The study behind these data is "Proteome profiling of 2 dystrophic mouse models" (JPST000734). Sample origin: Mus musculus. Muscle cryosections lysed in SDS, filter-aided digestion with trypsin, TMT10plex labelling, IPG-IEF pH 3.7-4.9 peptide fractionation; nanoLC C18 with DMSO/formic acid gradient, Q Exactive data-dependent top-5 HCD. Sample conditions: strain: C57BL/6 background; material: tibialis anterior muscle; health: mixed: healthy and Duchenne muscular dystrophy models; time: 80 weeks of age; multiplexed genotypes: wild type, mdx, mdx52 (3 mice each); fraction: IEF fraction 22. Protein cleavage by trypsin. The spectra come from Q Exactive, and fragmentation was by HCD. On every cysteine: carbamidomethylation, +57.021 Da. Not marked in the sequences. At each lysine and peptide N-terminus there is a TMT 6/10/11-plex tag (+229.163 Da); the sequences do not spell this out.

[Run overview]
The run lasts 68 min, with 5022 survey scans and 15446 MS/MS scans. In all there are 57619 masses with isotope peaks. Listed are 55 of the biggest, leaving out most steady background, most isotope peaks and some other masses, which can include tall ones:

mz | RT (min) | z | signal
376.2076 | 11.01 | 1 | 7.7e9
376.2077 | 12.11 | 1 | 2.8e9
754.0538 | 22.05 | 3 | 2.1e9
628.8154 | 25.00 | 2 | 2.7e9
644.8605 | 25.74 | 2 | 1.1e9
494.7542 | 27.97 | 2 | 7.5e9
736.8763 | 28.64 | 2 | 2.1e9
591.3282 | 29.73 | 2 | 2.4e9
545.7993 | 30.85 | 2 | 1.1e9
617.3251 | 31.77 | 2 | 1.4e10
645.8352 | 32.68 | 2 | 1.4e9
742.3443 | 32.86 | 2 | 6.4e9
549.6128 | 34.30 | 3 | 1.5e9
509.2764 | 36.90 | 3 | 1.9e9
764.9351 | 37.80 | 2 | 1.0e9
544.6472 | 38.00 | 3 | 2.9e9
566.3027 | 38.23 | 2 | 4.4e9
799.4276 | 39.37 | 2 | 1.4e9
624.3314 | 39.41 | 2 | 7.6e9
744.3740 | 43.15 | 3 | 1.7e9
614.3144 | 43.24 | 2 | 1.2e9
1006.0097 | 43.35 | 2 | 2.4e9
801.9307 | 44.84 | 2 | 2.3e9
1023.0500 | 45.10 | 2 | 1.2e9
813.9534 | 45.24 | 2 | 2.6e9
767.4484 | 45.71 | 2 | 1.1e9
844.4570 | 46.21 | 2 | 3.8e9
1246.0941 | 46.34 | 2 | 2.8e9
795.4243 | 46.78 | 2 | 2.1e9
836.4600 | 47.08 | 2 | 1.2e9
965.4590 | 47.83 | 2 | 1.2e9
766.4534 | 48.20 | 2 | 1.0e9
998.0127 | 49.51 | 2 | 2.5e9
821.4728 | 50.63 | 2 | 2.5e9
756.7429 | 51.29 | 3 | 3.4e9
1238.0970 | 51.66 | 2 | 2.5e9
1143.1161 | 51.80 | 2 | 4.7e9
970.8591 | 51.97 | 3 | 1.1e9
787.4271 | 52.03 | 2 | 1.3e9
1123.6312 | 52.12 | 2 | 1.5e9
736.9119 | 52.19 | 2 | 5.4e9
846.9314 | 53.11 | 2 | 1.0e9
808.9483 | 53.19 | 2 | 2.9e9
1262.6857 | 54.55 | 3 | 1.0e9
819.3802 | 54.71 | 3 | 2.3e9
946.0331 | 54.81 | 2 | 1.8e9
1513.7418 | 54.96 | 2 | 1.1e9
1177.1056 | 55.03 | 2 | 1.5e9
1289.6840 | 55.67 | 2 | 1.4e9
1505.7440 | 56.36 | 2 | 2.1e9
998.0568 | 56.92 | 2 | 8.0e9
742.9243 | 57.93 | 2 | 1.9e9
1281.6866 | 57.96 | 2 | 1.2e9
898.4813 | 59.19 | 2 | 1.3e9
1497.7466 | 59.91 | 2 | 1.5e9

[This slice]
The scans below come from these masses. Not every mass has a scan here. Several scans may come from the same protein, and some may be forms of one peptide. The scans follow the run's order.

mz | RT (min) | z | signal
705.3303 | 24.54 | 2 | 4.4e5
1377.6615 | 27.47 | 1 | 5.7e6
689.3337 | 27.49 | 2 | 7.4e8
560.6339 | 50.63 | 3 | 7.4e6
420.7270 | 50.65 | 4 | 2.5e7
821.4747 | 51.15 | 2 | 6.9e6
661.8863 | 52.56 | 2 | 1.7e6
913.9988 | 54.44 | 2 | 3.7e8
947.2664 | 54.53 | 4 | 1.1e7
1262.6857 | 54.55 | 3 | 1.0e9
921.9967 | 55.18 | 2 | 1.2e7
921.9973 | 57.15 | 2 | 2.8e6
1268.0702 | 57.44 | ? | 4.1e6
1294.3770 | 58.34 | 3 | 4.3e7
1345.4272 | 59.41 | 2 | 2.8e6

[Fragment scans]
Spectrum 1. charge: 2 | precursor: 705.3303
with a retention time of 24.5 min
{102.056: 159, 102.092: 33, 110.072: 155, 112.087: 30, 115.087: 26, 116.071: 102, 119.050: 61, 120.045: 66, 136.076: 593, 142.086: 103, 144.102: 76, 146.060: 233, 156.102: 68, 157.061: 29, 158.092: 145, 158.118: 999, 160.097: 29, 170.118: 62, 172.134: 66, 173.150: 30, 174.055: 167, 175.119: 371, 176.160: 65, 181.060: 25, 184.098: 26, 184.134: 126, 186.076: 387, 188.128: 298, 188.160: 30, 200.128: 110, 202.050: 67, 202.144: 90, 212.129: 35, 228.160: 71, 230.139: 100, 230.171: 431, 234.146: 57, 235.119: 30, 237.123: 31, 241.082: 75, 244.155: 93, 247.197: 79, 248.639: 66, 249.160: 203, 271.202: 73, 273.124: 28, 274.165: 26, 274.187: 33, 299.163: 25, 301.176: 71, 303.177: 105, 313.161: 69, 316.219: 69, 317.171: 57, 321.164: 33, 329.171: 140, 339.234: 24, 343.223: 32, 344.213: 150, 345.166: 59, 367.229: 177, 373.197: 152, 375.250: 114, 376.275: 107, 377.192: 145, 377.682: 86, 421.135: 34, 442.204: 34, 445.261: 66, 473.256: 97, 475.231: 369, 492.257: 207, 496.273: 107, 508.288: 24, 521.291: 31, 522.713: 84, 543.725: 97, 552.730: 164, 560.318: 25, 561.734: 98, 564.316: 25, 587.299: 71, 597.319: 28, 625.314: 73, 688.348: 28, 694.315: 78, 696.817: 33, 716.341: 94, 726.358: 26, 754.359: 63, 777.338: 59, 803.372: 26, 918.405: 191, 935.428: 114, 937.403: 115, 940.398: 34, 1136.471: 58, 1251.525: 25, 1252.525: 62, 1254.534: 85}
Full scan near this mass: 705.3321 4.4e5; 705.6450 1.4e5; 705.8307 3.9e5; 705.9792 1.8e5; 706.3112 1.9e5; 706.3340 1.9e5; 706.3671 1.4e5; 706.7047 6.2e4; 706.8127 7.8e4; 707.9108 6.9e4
Ranking:
#1 NEGGESDW[Dioxidation]VR: high
From: Titin (Ttn, A2ASS6)
Annotation: 175.119 is y1 | 274.187 is y2 | 492.257 is y3 | 694.315 is y5 | 937.403 is y8 | 344.213 is b1 | 473.256 is b2 | 587.299 is b4 | 716.341 is b5 | 803.372 is b6 | 918.405 is b7 | 1136.471 is b8 | 158.092 is y1-NH3 | 475.231 is y3-NH3 | 316.219 is a1 | 445.261 is a2 | 688.348 is a5 | 696.817 is p-NH3++ | 421.135 is int(SDW[Dioxidation]) | 102.056 is imm E | 112.087 is imm R-NH3 | 230.171 is cleaved tag

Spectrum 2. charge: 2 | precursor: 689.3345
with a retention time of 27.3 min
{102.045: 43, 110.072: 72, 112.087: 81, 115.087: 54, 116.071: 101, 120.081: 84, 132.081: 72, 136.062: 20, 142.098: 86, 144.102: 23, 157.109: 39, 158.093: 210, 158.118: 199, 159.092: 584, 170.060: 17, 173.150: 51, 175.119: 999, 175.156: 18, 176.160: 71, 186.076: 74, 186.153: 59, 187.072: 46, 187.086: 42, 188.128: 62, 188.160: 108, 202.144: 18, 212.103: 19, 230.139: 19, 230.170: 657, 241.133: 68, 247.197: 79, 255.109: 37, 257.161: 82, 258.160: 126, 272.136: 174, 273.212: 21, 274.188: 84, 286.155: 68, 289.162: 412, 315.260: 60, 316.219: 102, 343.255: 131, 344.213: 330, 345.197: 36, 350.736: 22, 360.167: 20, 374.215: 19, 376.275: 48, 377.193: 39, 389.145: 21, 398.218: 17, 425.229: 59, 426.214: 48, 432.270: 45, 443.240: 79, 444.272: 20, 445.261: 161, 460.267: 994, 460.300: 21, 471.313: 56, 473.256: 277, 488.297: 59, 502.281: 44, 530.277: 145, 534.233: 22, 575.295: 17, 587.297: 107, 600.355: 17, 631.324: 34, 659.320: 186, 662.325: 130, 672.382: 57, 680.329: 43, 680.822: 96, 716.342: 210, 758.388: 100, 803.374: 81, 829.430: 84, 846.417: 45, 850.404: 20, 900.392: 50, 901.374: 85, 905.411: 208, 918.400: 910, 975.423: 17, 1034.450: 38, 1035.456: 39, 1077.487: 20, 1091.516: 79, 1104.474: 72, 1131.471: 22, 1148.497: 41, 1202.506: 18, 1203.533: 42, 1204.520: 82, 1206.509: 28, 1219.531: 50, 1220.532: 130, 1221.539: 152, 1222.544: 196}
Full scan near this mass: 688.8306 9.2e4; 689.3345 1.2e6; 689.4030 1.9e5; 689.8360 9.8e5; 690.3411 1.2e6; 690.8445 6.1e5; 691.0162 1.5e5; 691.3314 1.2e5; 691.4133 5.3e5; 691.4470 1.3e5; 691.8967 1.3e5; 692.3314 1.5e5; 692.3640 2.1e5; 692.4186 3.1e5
Compared with scan 1, the neutral mass is about 31.99 Da lighter. Shared peaks include that scan's b1, b2, b4, b5, b6, b7, y1 and y2. Shifted by that mass: that scan's b8 to 1104.474, y3 to 460.267, y5 to 662.325, y8 to 905.411.
Ranking:
#1 NEGGESDWVR: very high
From: Titin (Ttn, A2ASS6)
Annotation: 175.119 is y1 | 274.188 is y2 | 460.267 is y3 | 575.295 is y4 | 662.325 is y5 | 905.411 is y8 | 1034.450 is y9 | 344.213 is b1 | 473.256 is b2 | 530.277 is b3 | 587.297 is b4 | 716.342 is b5 | 803.374 is b6 | 918.400 is b7 | 1104.474 is b8 | 157.109 is y1-H2O | 158.093 is y1-NH3 | 257.161 is y2-NH3 | 443.240 is y3-NH3 | 900.392 is b7-H2O | 901.374 is b7-NH3 | 316.219 is a1 | 445.261 is a2 | 502.281 is a3 | 680.329 is p-H2O++ | 680.822 is p-NH3++ | 187.072 is int(EG) | 258.160 is int(WV-CO) | 286.155 is int(WV) | 389.145 is int(SDW) | 112.087 is imm R-NH3 | 159.092 is imm W | 230.170 is cleaved tag | 1035.456 is y9 iso1

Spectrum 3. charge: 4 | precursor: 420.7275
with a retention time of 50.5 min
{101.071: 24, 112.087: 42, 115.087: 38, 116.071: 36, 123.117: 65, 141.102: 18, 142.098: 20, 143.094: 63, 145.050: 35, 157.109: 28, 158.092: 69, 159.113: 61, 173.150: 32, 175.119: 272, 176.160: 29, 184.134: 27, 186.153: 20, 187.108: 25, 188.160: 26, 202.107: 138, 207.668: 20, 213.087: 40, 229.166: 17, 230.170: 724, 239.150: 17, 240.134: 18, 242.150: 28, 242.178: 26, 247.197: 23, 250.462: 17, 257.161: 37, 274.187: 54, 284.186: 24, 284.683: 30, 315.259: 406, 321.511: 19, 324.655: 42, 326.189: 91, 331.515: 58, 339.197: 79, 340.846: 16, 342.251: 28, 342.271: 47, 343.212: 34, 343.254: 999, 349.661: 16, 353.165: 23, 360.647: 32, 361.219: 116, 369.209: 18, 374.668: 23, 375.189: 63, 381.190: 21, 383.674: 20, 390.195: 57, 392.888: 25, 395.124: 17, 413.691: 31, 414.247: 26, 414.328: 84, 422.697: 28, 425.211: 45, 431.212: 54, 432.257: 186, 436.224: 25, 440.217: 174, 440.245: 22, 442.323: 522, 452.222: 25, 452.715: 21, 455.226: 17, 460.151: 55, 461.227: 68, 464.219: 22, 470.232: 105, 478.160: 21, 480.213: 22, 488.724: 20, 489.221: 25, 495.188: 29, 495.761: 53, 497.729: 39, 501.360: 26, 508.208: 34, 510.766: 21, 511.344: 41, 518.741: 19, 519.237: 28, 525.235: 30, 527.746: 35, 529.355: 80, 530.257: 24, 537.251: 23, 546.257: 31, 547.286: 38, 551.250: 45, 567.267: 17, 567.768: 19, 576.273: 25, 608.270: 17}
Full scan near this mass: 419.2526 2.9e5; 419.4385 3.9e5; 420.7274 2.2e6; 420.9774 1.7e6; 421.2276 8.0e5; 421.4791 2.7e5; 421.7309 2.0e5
Ranking:
#1 IVSPDLQLDASVR and a calcium ion in place of two protons (+37.947 Da), position not fixed by the fragments: high
From: Titin (Ttn, A2ASS6)
Annotation: 175.119 is y1 | 274.187 is y2 | 361.219 is y3 | 432.257 is y4 | 349.661 is y6++ | 413.691 is y7++ | 470.232 is y8++ | 527.746 is y9++ | 576.273 is y10++ | 343.254 is b1 | 442.323 is b2 | 529.355 is b3 | 157.109 is y1-H2O | 158.092 is y1-NH3 | 257.161 is y2-NH3 | 343.212 is y3-H2O | 414.247 is y4-H2O | 461.227 is y8-H2O++ | 518.741 is y9-H2O++ | 519.237 is y9-NH3++ | 567.267 is y10-H2O++ | 511.344 is b3-H2O | 315.259 is a1 | 414.328 is a2 | 501.360 is a3 | 159.113 is int(VS-CO) | 187.108 is int(VS) | 213.087 is int(PD) | 242.150 is int(LQ) | 395.124 is int(QLD[Cation:Ca]) | 508.208 is int(LQLD[Cation:Ca]) | 101.071 is imm Q | 112.087 is imm R-NH3 | 230.170 is cleaved tag | 567.768 is y10-H2O++ iso1

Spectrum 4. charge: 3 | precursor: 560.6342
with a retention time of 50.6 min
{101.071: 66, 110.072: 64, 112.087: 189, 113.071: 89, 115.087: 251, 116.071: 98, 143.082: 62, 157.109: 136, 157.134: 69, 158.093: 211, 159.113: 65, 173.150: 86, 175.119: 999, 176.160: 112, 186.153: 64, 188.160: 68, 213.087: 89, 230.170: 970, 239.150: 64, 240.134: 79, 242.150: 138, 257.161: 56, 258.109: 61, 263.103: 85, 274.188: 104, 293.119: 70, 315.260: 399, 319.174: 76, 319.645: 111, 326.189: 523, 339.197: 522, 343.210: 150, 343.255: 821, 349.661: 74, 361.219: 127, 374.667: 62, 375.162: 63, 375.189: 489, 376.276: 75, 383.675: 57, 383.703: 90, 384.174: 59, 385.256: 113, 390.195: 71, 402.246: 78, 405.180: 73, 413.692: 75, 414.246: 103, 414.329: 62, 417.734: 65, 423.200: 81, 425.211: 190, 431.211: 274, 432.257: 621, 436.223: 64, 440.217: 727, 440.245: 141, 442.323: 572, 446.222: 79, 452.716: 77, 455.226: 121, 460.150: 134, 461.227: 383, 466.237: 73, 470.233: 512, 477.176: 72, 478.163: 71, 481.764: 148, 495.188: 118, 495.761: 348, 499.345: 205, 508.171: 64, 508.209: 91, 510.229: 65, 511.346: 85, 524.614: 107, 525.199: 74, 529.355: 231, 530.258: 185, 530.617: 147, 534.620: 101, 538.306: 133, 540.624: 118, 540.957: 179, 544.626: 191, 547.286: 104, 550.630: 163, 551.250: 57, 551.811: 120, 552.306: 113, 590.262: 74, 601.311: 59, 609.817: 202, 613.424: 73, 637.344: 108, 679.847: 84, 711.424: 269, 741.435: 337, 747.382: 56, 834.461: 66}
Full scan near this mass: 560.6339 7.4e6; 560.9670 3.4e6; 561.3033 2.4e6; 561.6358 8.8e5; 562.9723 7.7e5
The same neutral mass as scan 3, in a different charge state and at about the same time. The peaks in common include that scan's b3, y1, y2, y3, y4, y6++, y7++ and y8++.
Ranking:
#1 IVSPDLQLDASVR with a calcium ion in place of two protons (+37.947 Da); the site is not settled: high
From: Titin (Ttn, A2ASS6)
Annotation: 175.119 is y1 | 274.188 is y2 | 361.219 is y3 | 432.257 is y4 | 293.119 is y5++ | 349.661 is y6++ | 413.692 is y7++ | 470.233 is y8++ | 343.255 is b1 | 442.323 is b2 | 529.355 is b3 | 741.435 is b5 | 157.109 is y1-H2O | 158.093 is y1-NH3 | 257.161 is y2-NH3 | 343.210 is y3-H2O | 414.246 is y4-H2O | 405.180 is y7-NH3++ | 461.227 is y8-H2O++ | 511.346 is b3-H2O | 315.260 is a1 | 414.329 is a2 | 508.209 is int(LQLD[Cation:Ca]) | 101.071 is imm Q | 112.087 is imm R-NH3 | 230.170 is cleaved tag

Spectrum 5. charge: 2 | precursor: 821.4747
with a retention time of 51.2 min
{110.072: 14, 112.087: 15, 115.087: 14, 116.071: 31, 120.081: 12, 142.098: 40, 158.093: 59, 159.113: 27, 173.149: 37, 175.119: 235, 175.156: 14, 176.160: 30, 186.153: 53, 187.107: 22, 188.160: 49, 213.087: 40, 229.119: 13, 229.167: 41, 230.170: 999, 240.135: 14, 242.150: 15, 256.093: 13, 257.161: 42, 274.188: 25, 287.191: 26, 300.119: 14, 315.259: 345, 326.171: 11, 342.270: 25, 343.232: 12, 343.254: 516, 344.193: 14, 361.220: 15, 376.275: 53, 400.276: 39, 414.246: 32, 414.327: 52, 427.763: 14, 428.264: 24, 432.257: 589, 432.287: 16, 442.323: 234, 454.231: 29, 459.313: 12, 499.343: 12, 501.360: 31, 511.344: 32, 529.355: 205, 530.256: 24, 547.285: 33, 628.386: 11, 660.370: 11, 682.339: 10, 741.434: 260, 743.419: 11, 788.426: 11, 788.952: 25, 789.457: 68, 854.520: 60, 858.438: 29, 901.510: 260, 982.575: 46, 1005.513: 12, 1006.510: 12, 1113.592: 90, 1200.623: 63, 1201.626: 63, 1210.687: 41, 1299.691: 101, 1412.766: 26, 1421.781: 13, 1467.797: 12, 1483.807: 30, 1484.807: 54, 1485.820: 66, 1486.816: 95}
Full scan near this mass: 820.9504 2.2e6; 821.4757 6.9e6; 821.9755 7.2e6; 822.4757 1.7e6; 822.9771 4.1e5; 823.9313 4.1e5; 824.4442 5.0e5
Against scan 4, the neutral mass is about 37.95 Da lighter. The peaks in common include that scan's b1, b2, b3, b5, y1, y2, y3 and y4.
Ranking:
#1 IVSPDLQLDASVR: very high
From: Titin (Ttn, A2ASS6)
Annotation: 175.119 is y1 | 274.188 is y2 | 361.220 is y3 | 432.257 is y4 | 547.285 is y5 | 660.370 is y6 | 788.426 is y7 | 901.510 is y8 | 1113.592 is y10 | 1200.623 is y11 | 1299.691 is y12 | 343.254 is b1 | 442.323 is b2 | 529.355 is b3 | 741.434 is b5 | 854.520 is b6 | 982.575 is b7 | 1210.687 is b9 | 158.093 is y1-NH3 | 257.161 is y2-NH3 | 344.193 is y3-NH3 | 414.246 is y4-H2O | 530.256 is y5-NH3 | 511.344 is b3-H2O | 315.259 is a1 | 414.327 is a2 | 501.360 is a3 | 159.113 is int(VS-CO) | 187.107 is int(VS) | 213.087 is int(PD) | 229.119 is int(DL) | 242.150 is int(LQ) | 300.119 is int(SPD) | 326.171 is int(PDL) | 454.231 is int(PDLQ) | 682.339 is int(PDLQLD) | 112.087 is imm R-NH3 | 230.170 is cleaved tag | 1201.626 is y11 iso1

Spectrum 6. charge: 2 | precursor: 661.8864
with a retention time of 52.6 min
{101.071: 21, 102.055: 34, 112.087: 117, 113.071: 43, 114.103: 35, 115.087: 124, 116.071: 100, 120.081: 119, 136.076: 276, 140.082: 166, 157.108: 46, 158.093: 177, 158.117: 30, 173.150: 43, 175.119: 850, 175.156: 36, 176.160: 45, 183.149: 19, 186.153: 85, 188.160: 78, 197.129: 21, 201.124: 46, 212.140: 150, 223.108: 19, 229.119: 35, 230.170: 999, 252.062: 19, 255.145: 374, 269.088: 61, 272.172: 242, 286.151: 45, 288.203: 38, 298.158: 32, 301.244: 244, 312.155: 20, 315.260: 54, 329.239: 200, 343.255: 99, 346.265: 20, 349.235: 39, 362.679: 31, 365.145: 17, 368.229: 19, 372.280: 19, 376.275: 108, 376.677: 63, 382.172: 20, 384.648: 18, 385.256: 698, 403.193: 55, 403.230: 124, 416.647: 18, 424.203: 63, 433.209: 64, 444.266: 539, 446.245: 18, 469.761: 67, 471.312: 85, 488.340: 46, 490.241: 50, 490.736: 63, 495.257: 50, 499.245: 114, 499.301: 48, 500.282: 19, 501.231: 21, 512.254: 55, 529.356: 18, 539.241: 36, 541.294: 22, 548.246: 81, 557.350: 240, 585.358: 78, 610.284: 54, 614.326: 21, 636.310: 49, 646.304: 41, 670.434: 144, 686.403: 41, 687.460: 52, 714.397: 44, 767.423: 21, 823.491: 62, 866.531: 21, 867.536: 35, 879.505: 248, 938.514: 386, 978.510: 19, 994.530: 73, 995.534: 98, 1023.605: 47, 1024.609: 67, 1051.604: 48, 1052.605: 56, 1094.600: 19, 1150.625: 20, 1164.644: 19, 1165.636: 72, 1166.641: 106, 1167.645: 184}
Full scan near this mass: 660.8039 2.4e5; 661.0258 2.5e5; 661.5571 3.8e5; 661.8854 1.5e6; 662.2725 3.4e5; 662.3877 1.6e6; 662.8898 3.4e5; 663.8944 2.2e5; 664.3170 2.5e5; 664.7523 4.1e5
Ranking:
#1 VDLIH[Oxidation]DLPR: high
From: Titin (Ttn, A2ASS6)
Annotation: 175.119 is y1 | 272.172 is y2 | 385.256 is y3 | 500.282 is y4 | 879.505 is y7 | 994.530 is y8 | 329.239 is b1 | 444.266 is b2 | 557.350 is b3 | 670.434 is b4 | 823.491 is b5 | 938.514 is b6 | 469.761 is b6++ | 1051.604 is b7 | 157.108 is y1-H2O | 158.093 is y1-NH3 | 255.145 is y2-NH3 | 368.229 is y3-NH3 | 636.310 is y5-NH3 | 301.244 is a1 | 529.356 is a3 | 1023.605 is a7 | 201.124 is int(DL-CO) | 229.119 is int(DL) | 269.088 is int(H[Oxidation]D) | 382.172 is int(IH[Oxidation]D) | 495.257 is int(DLIH[Oxidation]) | 112.087 is imm R-NH3 | 230.170 is cleaved tag | 1052.605 is b7 iso1

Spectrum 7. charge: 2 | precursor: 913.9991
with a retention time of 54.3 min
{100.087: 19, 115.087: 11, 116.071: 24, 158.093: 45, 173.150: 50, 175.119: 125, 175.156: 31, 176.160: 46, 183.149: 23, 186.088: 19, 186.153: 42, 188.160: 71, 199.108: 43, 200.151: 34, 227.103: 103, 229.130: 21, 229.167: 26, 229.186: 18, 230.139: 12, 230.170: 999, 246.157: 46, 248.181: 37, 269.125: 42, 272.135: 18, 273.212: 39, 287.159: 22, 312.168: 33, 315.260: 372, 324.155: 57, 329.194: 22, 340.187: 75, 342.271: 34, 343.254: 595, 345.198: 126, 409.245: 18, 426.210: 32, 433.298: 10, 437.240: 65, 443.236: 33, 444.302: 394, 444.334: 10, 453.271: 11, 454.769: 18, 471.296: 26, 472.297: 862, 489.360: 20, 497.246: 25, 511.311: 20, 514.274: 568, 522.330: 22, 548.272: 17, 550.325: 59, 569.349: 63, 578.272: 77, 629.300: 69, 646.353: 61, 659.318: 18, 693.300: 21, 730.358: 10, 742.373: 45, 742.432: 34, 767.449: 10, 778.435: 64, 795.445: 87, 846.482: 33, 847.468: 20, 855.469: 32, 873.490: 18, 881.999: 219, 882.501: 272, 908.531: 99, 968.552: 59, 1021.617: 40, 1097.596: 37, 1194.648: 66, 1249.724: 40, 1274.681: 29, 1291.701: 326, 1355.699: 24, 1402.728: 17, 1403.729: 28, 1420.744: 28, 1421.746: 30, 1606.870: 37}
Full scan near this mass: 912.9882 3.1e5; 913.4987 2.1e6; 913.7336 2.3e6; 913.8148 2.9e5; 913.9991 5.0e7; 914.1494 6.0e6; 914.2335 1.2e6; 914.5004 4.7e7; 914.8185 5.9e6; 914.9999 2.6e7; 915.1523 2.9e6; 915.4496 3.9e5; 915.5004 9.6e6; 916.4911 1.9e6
Ranking:
#1 LEPPELILDANM[Oxidation]AR: very high
From: Titin (Ttn, A2ASS6)
Annotation: 175.119 is y1 | 246.157 is y2 | 578.272 is y5 | 693.300 is y6 | 1355.699 is y12 | 343.254 is b1 | 472.297 is b2 | 569.349 is b3 | 795.445 is b5 | 908.531 is b6 | 1021.617 is b7 | 1249.724 is b9 | 158.093 is y1-NH3 | 229.130 is y2-NH3 | 329.194 is y3-CH4SO | 443.236 is y4-CH4SO | 514.274 is y5-CH4SO | 629.300 is y6-CH4SO | 855.469 is y8-CH4SO | 968.552 is y9-CH4SO | 1097.596 is y10-CH4SO | 1194.648 is y11-CH4SO | 1291.701 is y12-CH4SO | 1420.744 is y13-CH4SO | 315.260 is a1 | 444.302 is a2 | 767.449 is a5 | 881.999 is p-CH4SO++ | 324.155 is int(EPP) | 340.187 is int(PEL) | 437.240 is int(PPEL) | 453.271 is int(PELI) | 550.325 is int(PPELI) | 230.170 is cleaved tag | 882.501 is p-CH4SO++ iso1 | 1421.746 is y13-CH4SO iso1

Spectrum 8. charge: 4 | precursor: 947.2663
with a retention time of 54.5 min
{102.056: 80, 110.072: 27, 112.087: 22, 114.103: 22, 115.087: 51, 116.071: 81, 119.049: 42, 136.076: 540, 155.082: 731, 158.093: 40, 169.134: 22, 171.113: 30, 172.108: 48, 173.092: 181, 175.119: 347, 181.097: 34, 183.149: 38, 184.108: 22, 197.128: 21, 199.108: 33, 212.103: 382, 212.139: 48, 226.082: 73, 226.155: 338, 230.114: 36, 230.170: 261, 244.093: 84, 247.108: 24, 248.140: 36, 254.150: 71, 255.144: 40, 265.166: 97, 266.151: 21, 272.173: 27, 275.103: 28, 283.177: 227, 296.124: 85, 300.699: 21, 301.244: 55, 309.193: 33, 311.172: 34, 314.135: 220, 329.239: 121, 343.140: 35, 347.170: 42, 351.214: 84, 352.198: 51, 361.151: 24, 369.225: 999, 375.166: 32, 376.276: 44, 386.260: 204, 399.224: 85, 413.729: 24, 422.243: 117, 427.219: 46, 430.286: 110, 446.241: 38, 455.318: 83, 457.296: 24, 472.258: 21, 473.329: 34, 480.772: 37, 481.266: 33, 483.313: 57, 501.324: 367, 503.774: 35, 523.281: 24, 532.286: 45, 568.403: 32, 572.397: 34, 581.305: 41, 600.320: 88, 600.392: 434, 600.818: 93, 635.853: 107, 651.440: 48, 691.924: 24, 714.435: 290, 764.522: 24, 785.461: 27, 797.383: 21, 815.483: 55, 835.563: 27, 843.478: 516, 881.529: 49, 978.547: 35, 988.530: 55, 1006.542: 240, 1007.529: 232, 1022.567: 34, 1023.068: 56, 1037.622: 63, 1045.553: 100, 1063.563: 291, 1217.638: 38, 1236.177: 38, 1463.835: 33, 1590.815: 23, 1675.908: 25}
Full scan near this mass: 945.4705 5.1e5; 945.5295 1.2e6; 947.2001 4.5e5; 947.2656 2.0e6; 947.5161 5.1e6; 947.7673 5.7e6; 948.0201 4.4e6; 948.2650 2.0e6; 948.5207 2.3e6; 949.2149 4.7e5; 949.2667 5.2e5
Ranking:
#1 VTAVNEYGPGVPTDIPKPVLASDPLSEPDPPR: very high
From: Titin (Ttn, A2ASS6)
Annotation: 175.119 is y1 | 272.173 is y2 | 369.225 is y3 | 581.305 is y5 | 797.383 is y7 | 1022.567 is y17++ | 329.239 is b1 | 430.286 is b2 | 501.324 is b3 | 600.392 is b4 | 714.435 is b5 | 843.478 is b6 | 1006.542 is b7 | 1063.563 is b8 | 1217.638 is b10 | 158.093 is y1-NH3 | 255.144 is y2-NH3 | 351.214 is y3-H2O | 352.198 is y3-NH3 | 483.313 is b3-H2O | 988.530 is b7-H2O | 1045.553 is b8-H2O | 301.244 is a1 | 473.329 is a3 | 572.397 is a4 | 815.483 is a6 | 978.547 is a7 | 155.082 is int(GP) | 169.134 is int(VP-CO) | 171.113 is int(AV) | 173.092 is int(TA) | 181.097 is int(PT-H2O) | 197.128 is int(VP) | 199.108 is int(PT) | 212.103 is int(GPG) | 226.082 is int(NE-H2O) | 244.093 is int(NE) | 254.150 is int(PGV) | 296.124 is int(PTD-H2O) | 311.172 is int(GPGV) | 314.135 is int(PTD) | 375.166 is int(YGPG) | 427.219 is int(PTDI) | 455.318 is int(PK) | 568.403 is int(IPK) | 651.440 is int(PKPV) | 764.522 is int(PKPVL) | 835.563 is int(PKPVLA) | 881.529 is int(PTDIPK) | 102.056 is imm E | 112.087 is imm R-NH3 | 136.076 is imm Y | 230.170 is cleaved tag | 1023.068 is y17++ iso1

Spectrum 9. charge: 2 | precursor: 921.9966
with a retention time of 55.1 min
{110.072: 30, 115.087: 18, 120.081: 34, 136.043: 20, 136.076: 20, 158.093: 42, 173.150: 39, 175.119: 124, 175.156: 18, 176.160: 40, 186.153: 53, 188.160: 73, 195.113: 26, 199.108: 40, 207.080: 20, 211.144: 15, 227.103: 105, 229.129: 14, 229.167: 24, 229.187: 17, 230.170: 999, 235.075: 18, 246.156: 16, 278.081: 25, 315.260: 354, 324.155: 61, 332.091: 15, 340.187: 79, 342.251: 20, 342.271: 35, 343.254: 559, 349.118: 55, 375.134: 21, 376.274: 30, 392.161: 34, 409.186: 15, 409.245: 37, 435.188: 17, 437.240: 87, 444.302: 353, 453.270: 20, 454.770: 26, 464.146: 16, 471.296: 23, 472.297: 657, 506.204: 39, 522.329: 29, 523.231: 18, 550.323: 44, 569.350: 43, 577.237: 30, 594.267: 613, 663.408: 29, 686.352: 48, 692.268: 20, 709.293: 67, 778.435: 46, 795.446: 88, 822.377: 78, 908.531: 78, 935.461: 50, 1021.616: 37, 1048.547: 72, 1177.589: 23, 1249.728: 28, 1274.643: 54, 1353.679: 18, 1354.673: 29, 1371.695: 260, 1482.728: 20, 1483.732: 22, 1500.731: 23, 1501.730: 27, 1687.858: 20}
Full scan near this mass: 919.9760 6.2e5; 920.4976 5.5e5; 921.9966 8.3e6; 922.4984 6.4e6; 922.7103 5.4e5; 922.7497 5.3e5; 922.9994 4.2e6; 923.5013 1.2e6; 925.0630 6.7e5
Relative to scan 7, this peptide measures about 15.99 Da heavier. Recurring here: scan 7's b2, b3, b5, b6, b7, b9, y1 and y2. Moved by the same mass: that scan's y5 to 594.267, y6 to 709.293, y12 to 1371.695.
Ranking:
#1 LEPPELILDANM[Dioxidation]AR: high
From: Titin (Ttn, A2ASS6)
Annotation: 175.119 is y1 | 246.156 is y2 | 409.186 is y3 | 523.231 is y4 | 594.267 is y5 | 709.293 is y6 | 822.377 is y7 | 935.461 is y8 | 1048.547 is y9 | 1177.589 is y10 | 1274.643 is y11 | 1371.695 is y12 | 686.352 is y12++ | 1500.731 is y13 | 343.254 is b1 | 472.297 is b2 | 569.350 is b3 | 795.446 is b5 | 908.531 is b6 | 1021.616 is b7 | 1249.728 is b9 | 158.093 is y1-NH3 | 229.129 is y2-NH3 | 392.161 is y3-NH3 | 506.204 is y4-NH3 | 577.237 is y5-NH3 | 692.268 is y6-NH3 | 1353.679 is y12-H2O | 1354.673 is y12-NH3 | 1482.728 is y13-H2O | 315.260 is a1 | 444.302 is a2 | 195.113 is int(PP) | 199.108 is int(EP-CO) | 207.080 is int(M[Dioxidation]A-CO) | 227.103 is int(EP) | 235.075 is int(M[Dioxidation]A) | 278.081 is int(NM[Dioxidation]) | 324.155 is int(EPP) | 340.187 is int(PEL) | 349.118 is int(ANM[Dioxidation]) | 437.240 is int(PPEL) | 453.270 is int(PELI) | 464.146 is int(DANM[Dioxidation]) | 550.323 is int(PPELI) | 663.408 is int(PPELIL) | 230.170 is cleaved tag | 1483.732 is y13-H2O iso1 | 1501.730 is y13 iso1

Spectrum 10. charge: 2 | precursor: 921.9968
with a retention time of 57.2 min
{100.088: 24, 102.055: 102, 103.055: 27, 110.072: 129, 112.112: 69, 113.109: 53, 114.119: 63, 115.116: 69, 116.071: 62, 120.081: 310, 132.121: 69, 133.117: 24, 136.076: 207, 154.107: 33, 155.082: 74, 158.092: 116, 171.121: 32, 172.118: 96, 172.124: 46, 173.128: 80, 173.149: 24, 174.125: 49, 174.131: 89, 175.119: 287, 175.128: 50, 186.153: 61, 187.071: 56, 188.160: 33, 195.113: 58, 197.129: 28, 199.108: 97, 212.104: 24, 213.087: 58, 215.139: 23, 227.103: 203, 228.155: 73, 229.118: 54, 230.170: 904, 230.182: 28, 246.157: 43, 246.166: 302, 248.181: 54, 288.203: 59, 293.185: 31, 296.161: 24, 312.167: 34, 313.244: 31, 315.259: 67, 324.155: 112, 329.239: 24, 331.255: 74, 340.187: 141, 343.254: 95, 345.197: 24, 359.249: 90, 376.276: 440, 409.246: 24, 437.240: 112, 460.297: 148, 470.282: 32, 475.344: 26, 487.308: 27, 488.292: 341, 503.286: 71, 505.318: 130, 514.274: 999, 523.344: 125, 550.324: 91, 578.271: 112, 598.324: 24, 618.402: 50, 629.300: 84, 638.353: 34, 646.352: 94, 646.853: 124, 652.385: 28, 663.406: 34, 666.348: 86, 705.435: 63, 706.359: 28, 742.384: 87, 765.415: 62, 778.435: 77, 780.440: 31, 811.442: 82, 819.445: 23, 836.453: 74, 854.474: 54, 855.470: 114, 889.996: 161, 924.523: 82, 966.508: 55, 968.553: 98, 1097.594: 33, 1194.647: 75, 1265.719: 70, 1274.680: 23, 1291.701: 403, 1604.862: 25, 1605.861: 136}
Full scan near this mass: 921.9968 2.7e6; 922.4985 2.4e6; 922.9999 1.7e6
Ranking: no peptide assigned

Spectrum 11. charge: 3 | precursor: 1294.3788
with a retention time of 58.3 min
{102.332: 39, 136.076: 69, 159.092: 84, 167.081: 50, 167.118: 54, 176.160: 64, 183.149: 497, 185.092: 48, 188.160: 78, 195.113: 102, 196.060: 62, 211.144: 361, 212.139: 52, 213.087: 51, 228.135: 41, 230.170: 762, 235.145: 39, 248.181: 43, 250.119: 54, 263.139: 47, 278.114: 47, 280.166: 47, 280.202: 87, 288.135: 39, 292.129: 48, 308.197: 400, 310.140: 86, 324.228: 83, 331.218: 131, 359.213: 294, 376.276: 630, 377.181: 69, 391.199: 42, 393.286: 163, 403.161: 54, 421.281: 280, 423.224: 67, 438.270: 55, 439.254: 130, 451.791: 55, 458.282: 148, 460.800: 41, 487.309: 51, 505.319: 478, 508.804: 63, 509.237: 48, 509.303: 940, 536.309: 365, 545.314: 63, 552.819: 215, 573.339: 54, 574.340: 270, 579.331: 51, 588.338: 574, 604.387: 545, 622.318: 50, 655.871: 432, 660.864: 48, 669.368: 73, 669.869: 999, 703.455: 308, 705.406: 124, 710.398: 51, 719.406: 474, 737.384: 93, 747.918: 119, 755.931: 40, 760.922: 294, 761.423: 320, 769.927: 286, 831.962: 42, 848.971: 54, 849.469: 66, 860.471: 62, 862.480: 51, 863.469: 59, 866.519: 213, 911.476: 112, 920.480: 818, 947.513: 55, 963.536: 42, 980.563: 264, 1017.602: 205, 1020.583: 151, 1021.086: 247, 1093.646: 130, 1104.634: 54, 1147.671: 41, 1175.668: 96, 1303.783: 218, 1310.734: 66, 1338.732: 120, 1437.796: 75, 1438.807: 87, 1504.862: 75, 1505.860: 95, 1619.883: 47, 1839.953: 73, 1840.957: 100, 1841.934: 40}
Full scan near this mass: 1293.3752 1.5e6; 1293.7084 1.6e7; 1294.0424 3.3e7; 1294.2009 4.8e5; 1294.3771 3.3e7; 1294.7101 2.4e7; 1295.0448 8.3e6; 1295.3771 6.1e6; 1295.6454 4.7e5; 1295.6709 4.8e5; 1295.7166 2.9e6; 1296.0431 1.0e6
Ranking:
#1 EVSKDSAYVTWDPPIIDGGSPIINYVVEK isolated at M+2: very high
From: Titin (Ttn, A2ASS6)
Annotation: 376.276 is y1 | 505.319 is y2 | 604.387 is y3 | 703.455 is y4 | 866.519 is y5 | 980.563 is y6 | 1093.646 is y7 | 1303.783 is y9 | 1504.862 is y12 | 1619.883 is y13 | 1020.583 is y17++ | 359.213 is b1 | 458.282 is b2 | 545.314 is b3 | 451.791 is b4++ | 1017.602 is b5 | 509.303 is b5++ | 1104.634 is b6 | 552.819 is b6++ | 1175.668 is b7 | 588.338 is b7++ | 1338.732 is b8 | 669.869 is b8++ | 1437.796 is b9 | 719.406 is b9++ | 769.927 is b10++ | 1839.953 is b12 | 920.480 is b12++ | 487.309 is y2-H2O | 963.536 is y6-NH3 | 579.331 is b7-H2O++ | 660.864 is b8-H2O++ | 710.398 is b9-H2O++ | 760.922 is b10-H2O++ | 911.476 is b12-H2O++ | 331.218 is a1 | 1147.671 is a7 | 1310.734 is a8 | 167.081 is int(SP-H2O) | 167.118 is int(PP-CO) | 183.149 is int(PI-CO) | 185.092 is int(SP) | 195.113 is int(PP) | 211.144 is int(PI) | 213.087 is int(DP) | 228.135 is int(IN) | 235.145 is int(YV-CO) | 250.119 is int(NY-CO) | 263.139 is int(YV) | 278.114 is int(NY) | 288.135 is int(TW) | 308.197 is int(PPI) | 310.140 is int(DPP) | 324.228 is int(PII) | 377.181 is int(NYV) | 391.199 is int(INY) | 403.161 is int(TWD) | 421.281 is int(PPII) | 423.224 is int(DPPI) | 438.270 is int(PIIN) | 439.254 is int(PIID) | 536.309 is int(PPIID) | 136.076 is imm Y | 159.092 is imm W | 230.170 is cleaved tag | 761.423 is b10-H2O++ iso1 | 1021.086 is y17++ iso1 | 1438.807 is b9 iso1 | 1505.860 is y12 iso1 | 1840.957 is b12 iso1

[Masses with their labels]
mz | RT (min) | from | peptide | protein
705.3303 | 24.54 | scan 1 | NEGGESDW[Dioxidation]VR | Ttn
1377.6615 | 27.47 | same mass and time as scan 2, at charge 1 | NEGGESDWVR | Ttn
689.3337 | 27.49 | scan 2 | NEGGESDWVR | Ttn
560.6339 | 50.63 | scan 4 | IVSPDLQLDASVR and a calcium ion in place of two protons (+37.947 Da), position not fixed by the fragments | Ttn
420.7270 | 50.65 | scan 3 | IVSPDLQLDASVR with a calcium ion in place of two protons (+37.947 Da); the site is not settled | Ttn
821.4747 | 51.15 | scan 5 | IVSPDLQLDASVR | Ttn
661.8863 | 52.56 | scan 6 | VDLIH[Oxidation]DLPR | Ttn
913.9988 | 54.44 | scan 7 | LEPPELILDANM[Oxidation]AR | Ttn
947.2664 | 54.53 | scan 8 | VTAVNEYGPGVPTDIPKPVLASDPLSEPDPPR | Ttn
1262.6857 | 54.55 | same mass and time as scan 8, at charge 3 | VTAVNEYGPGVPTDIPKPVLASDPLSEPDPPR | Ttn
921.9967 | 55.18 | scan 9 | LEPPELILDANM[Dioxidation]AR | Ttn
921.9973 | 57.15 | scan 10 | unknown | -
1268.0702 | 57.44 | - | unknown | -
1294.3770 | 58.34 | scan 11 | EVSKDSAYVTWDPPIIDGGSPIINYVVEK isolated at M+2 | Ttn
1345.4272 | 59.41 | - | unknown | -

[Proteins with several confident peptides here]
- Scans 1, 2, 3, 4, 5, 6, 7, 8, 9 and 11: 6 peptides of Titin (Ttn, A2ASS6). These scans cover residues 18308-18320, 19002-19015, 19744-19752, 19968-19977, 20561-20592 and 21586-21614 of its 35213 residues.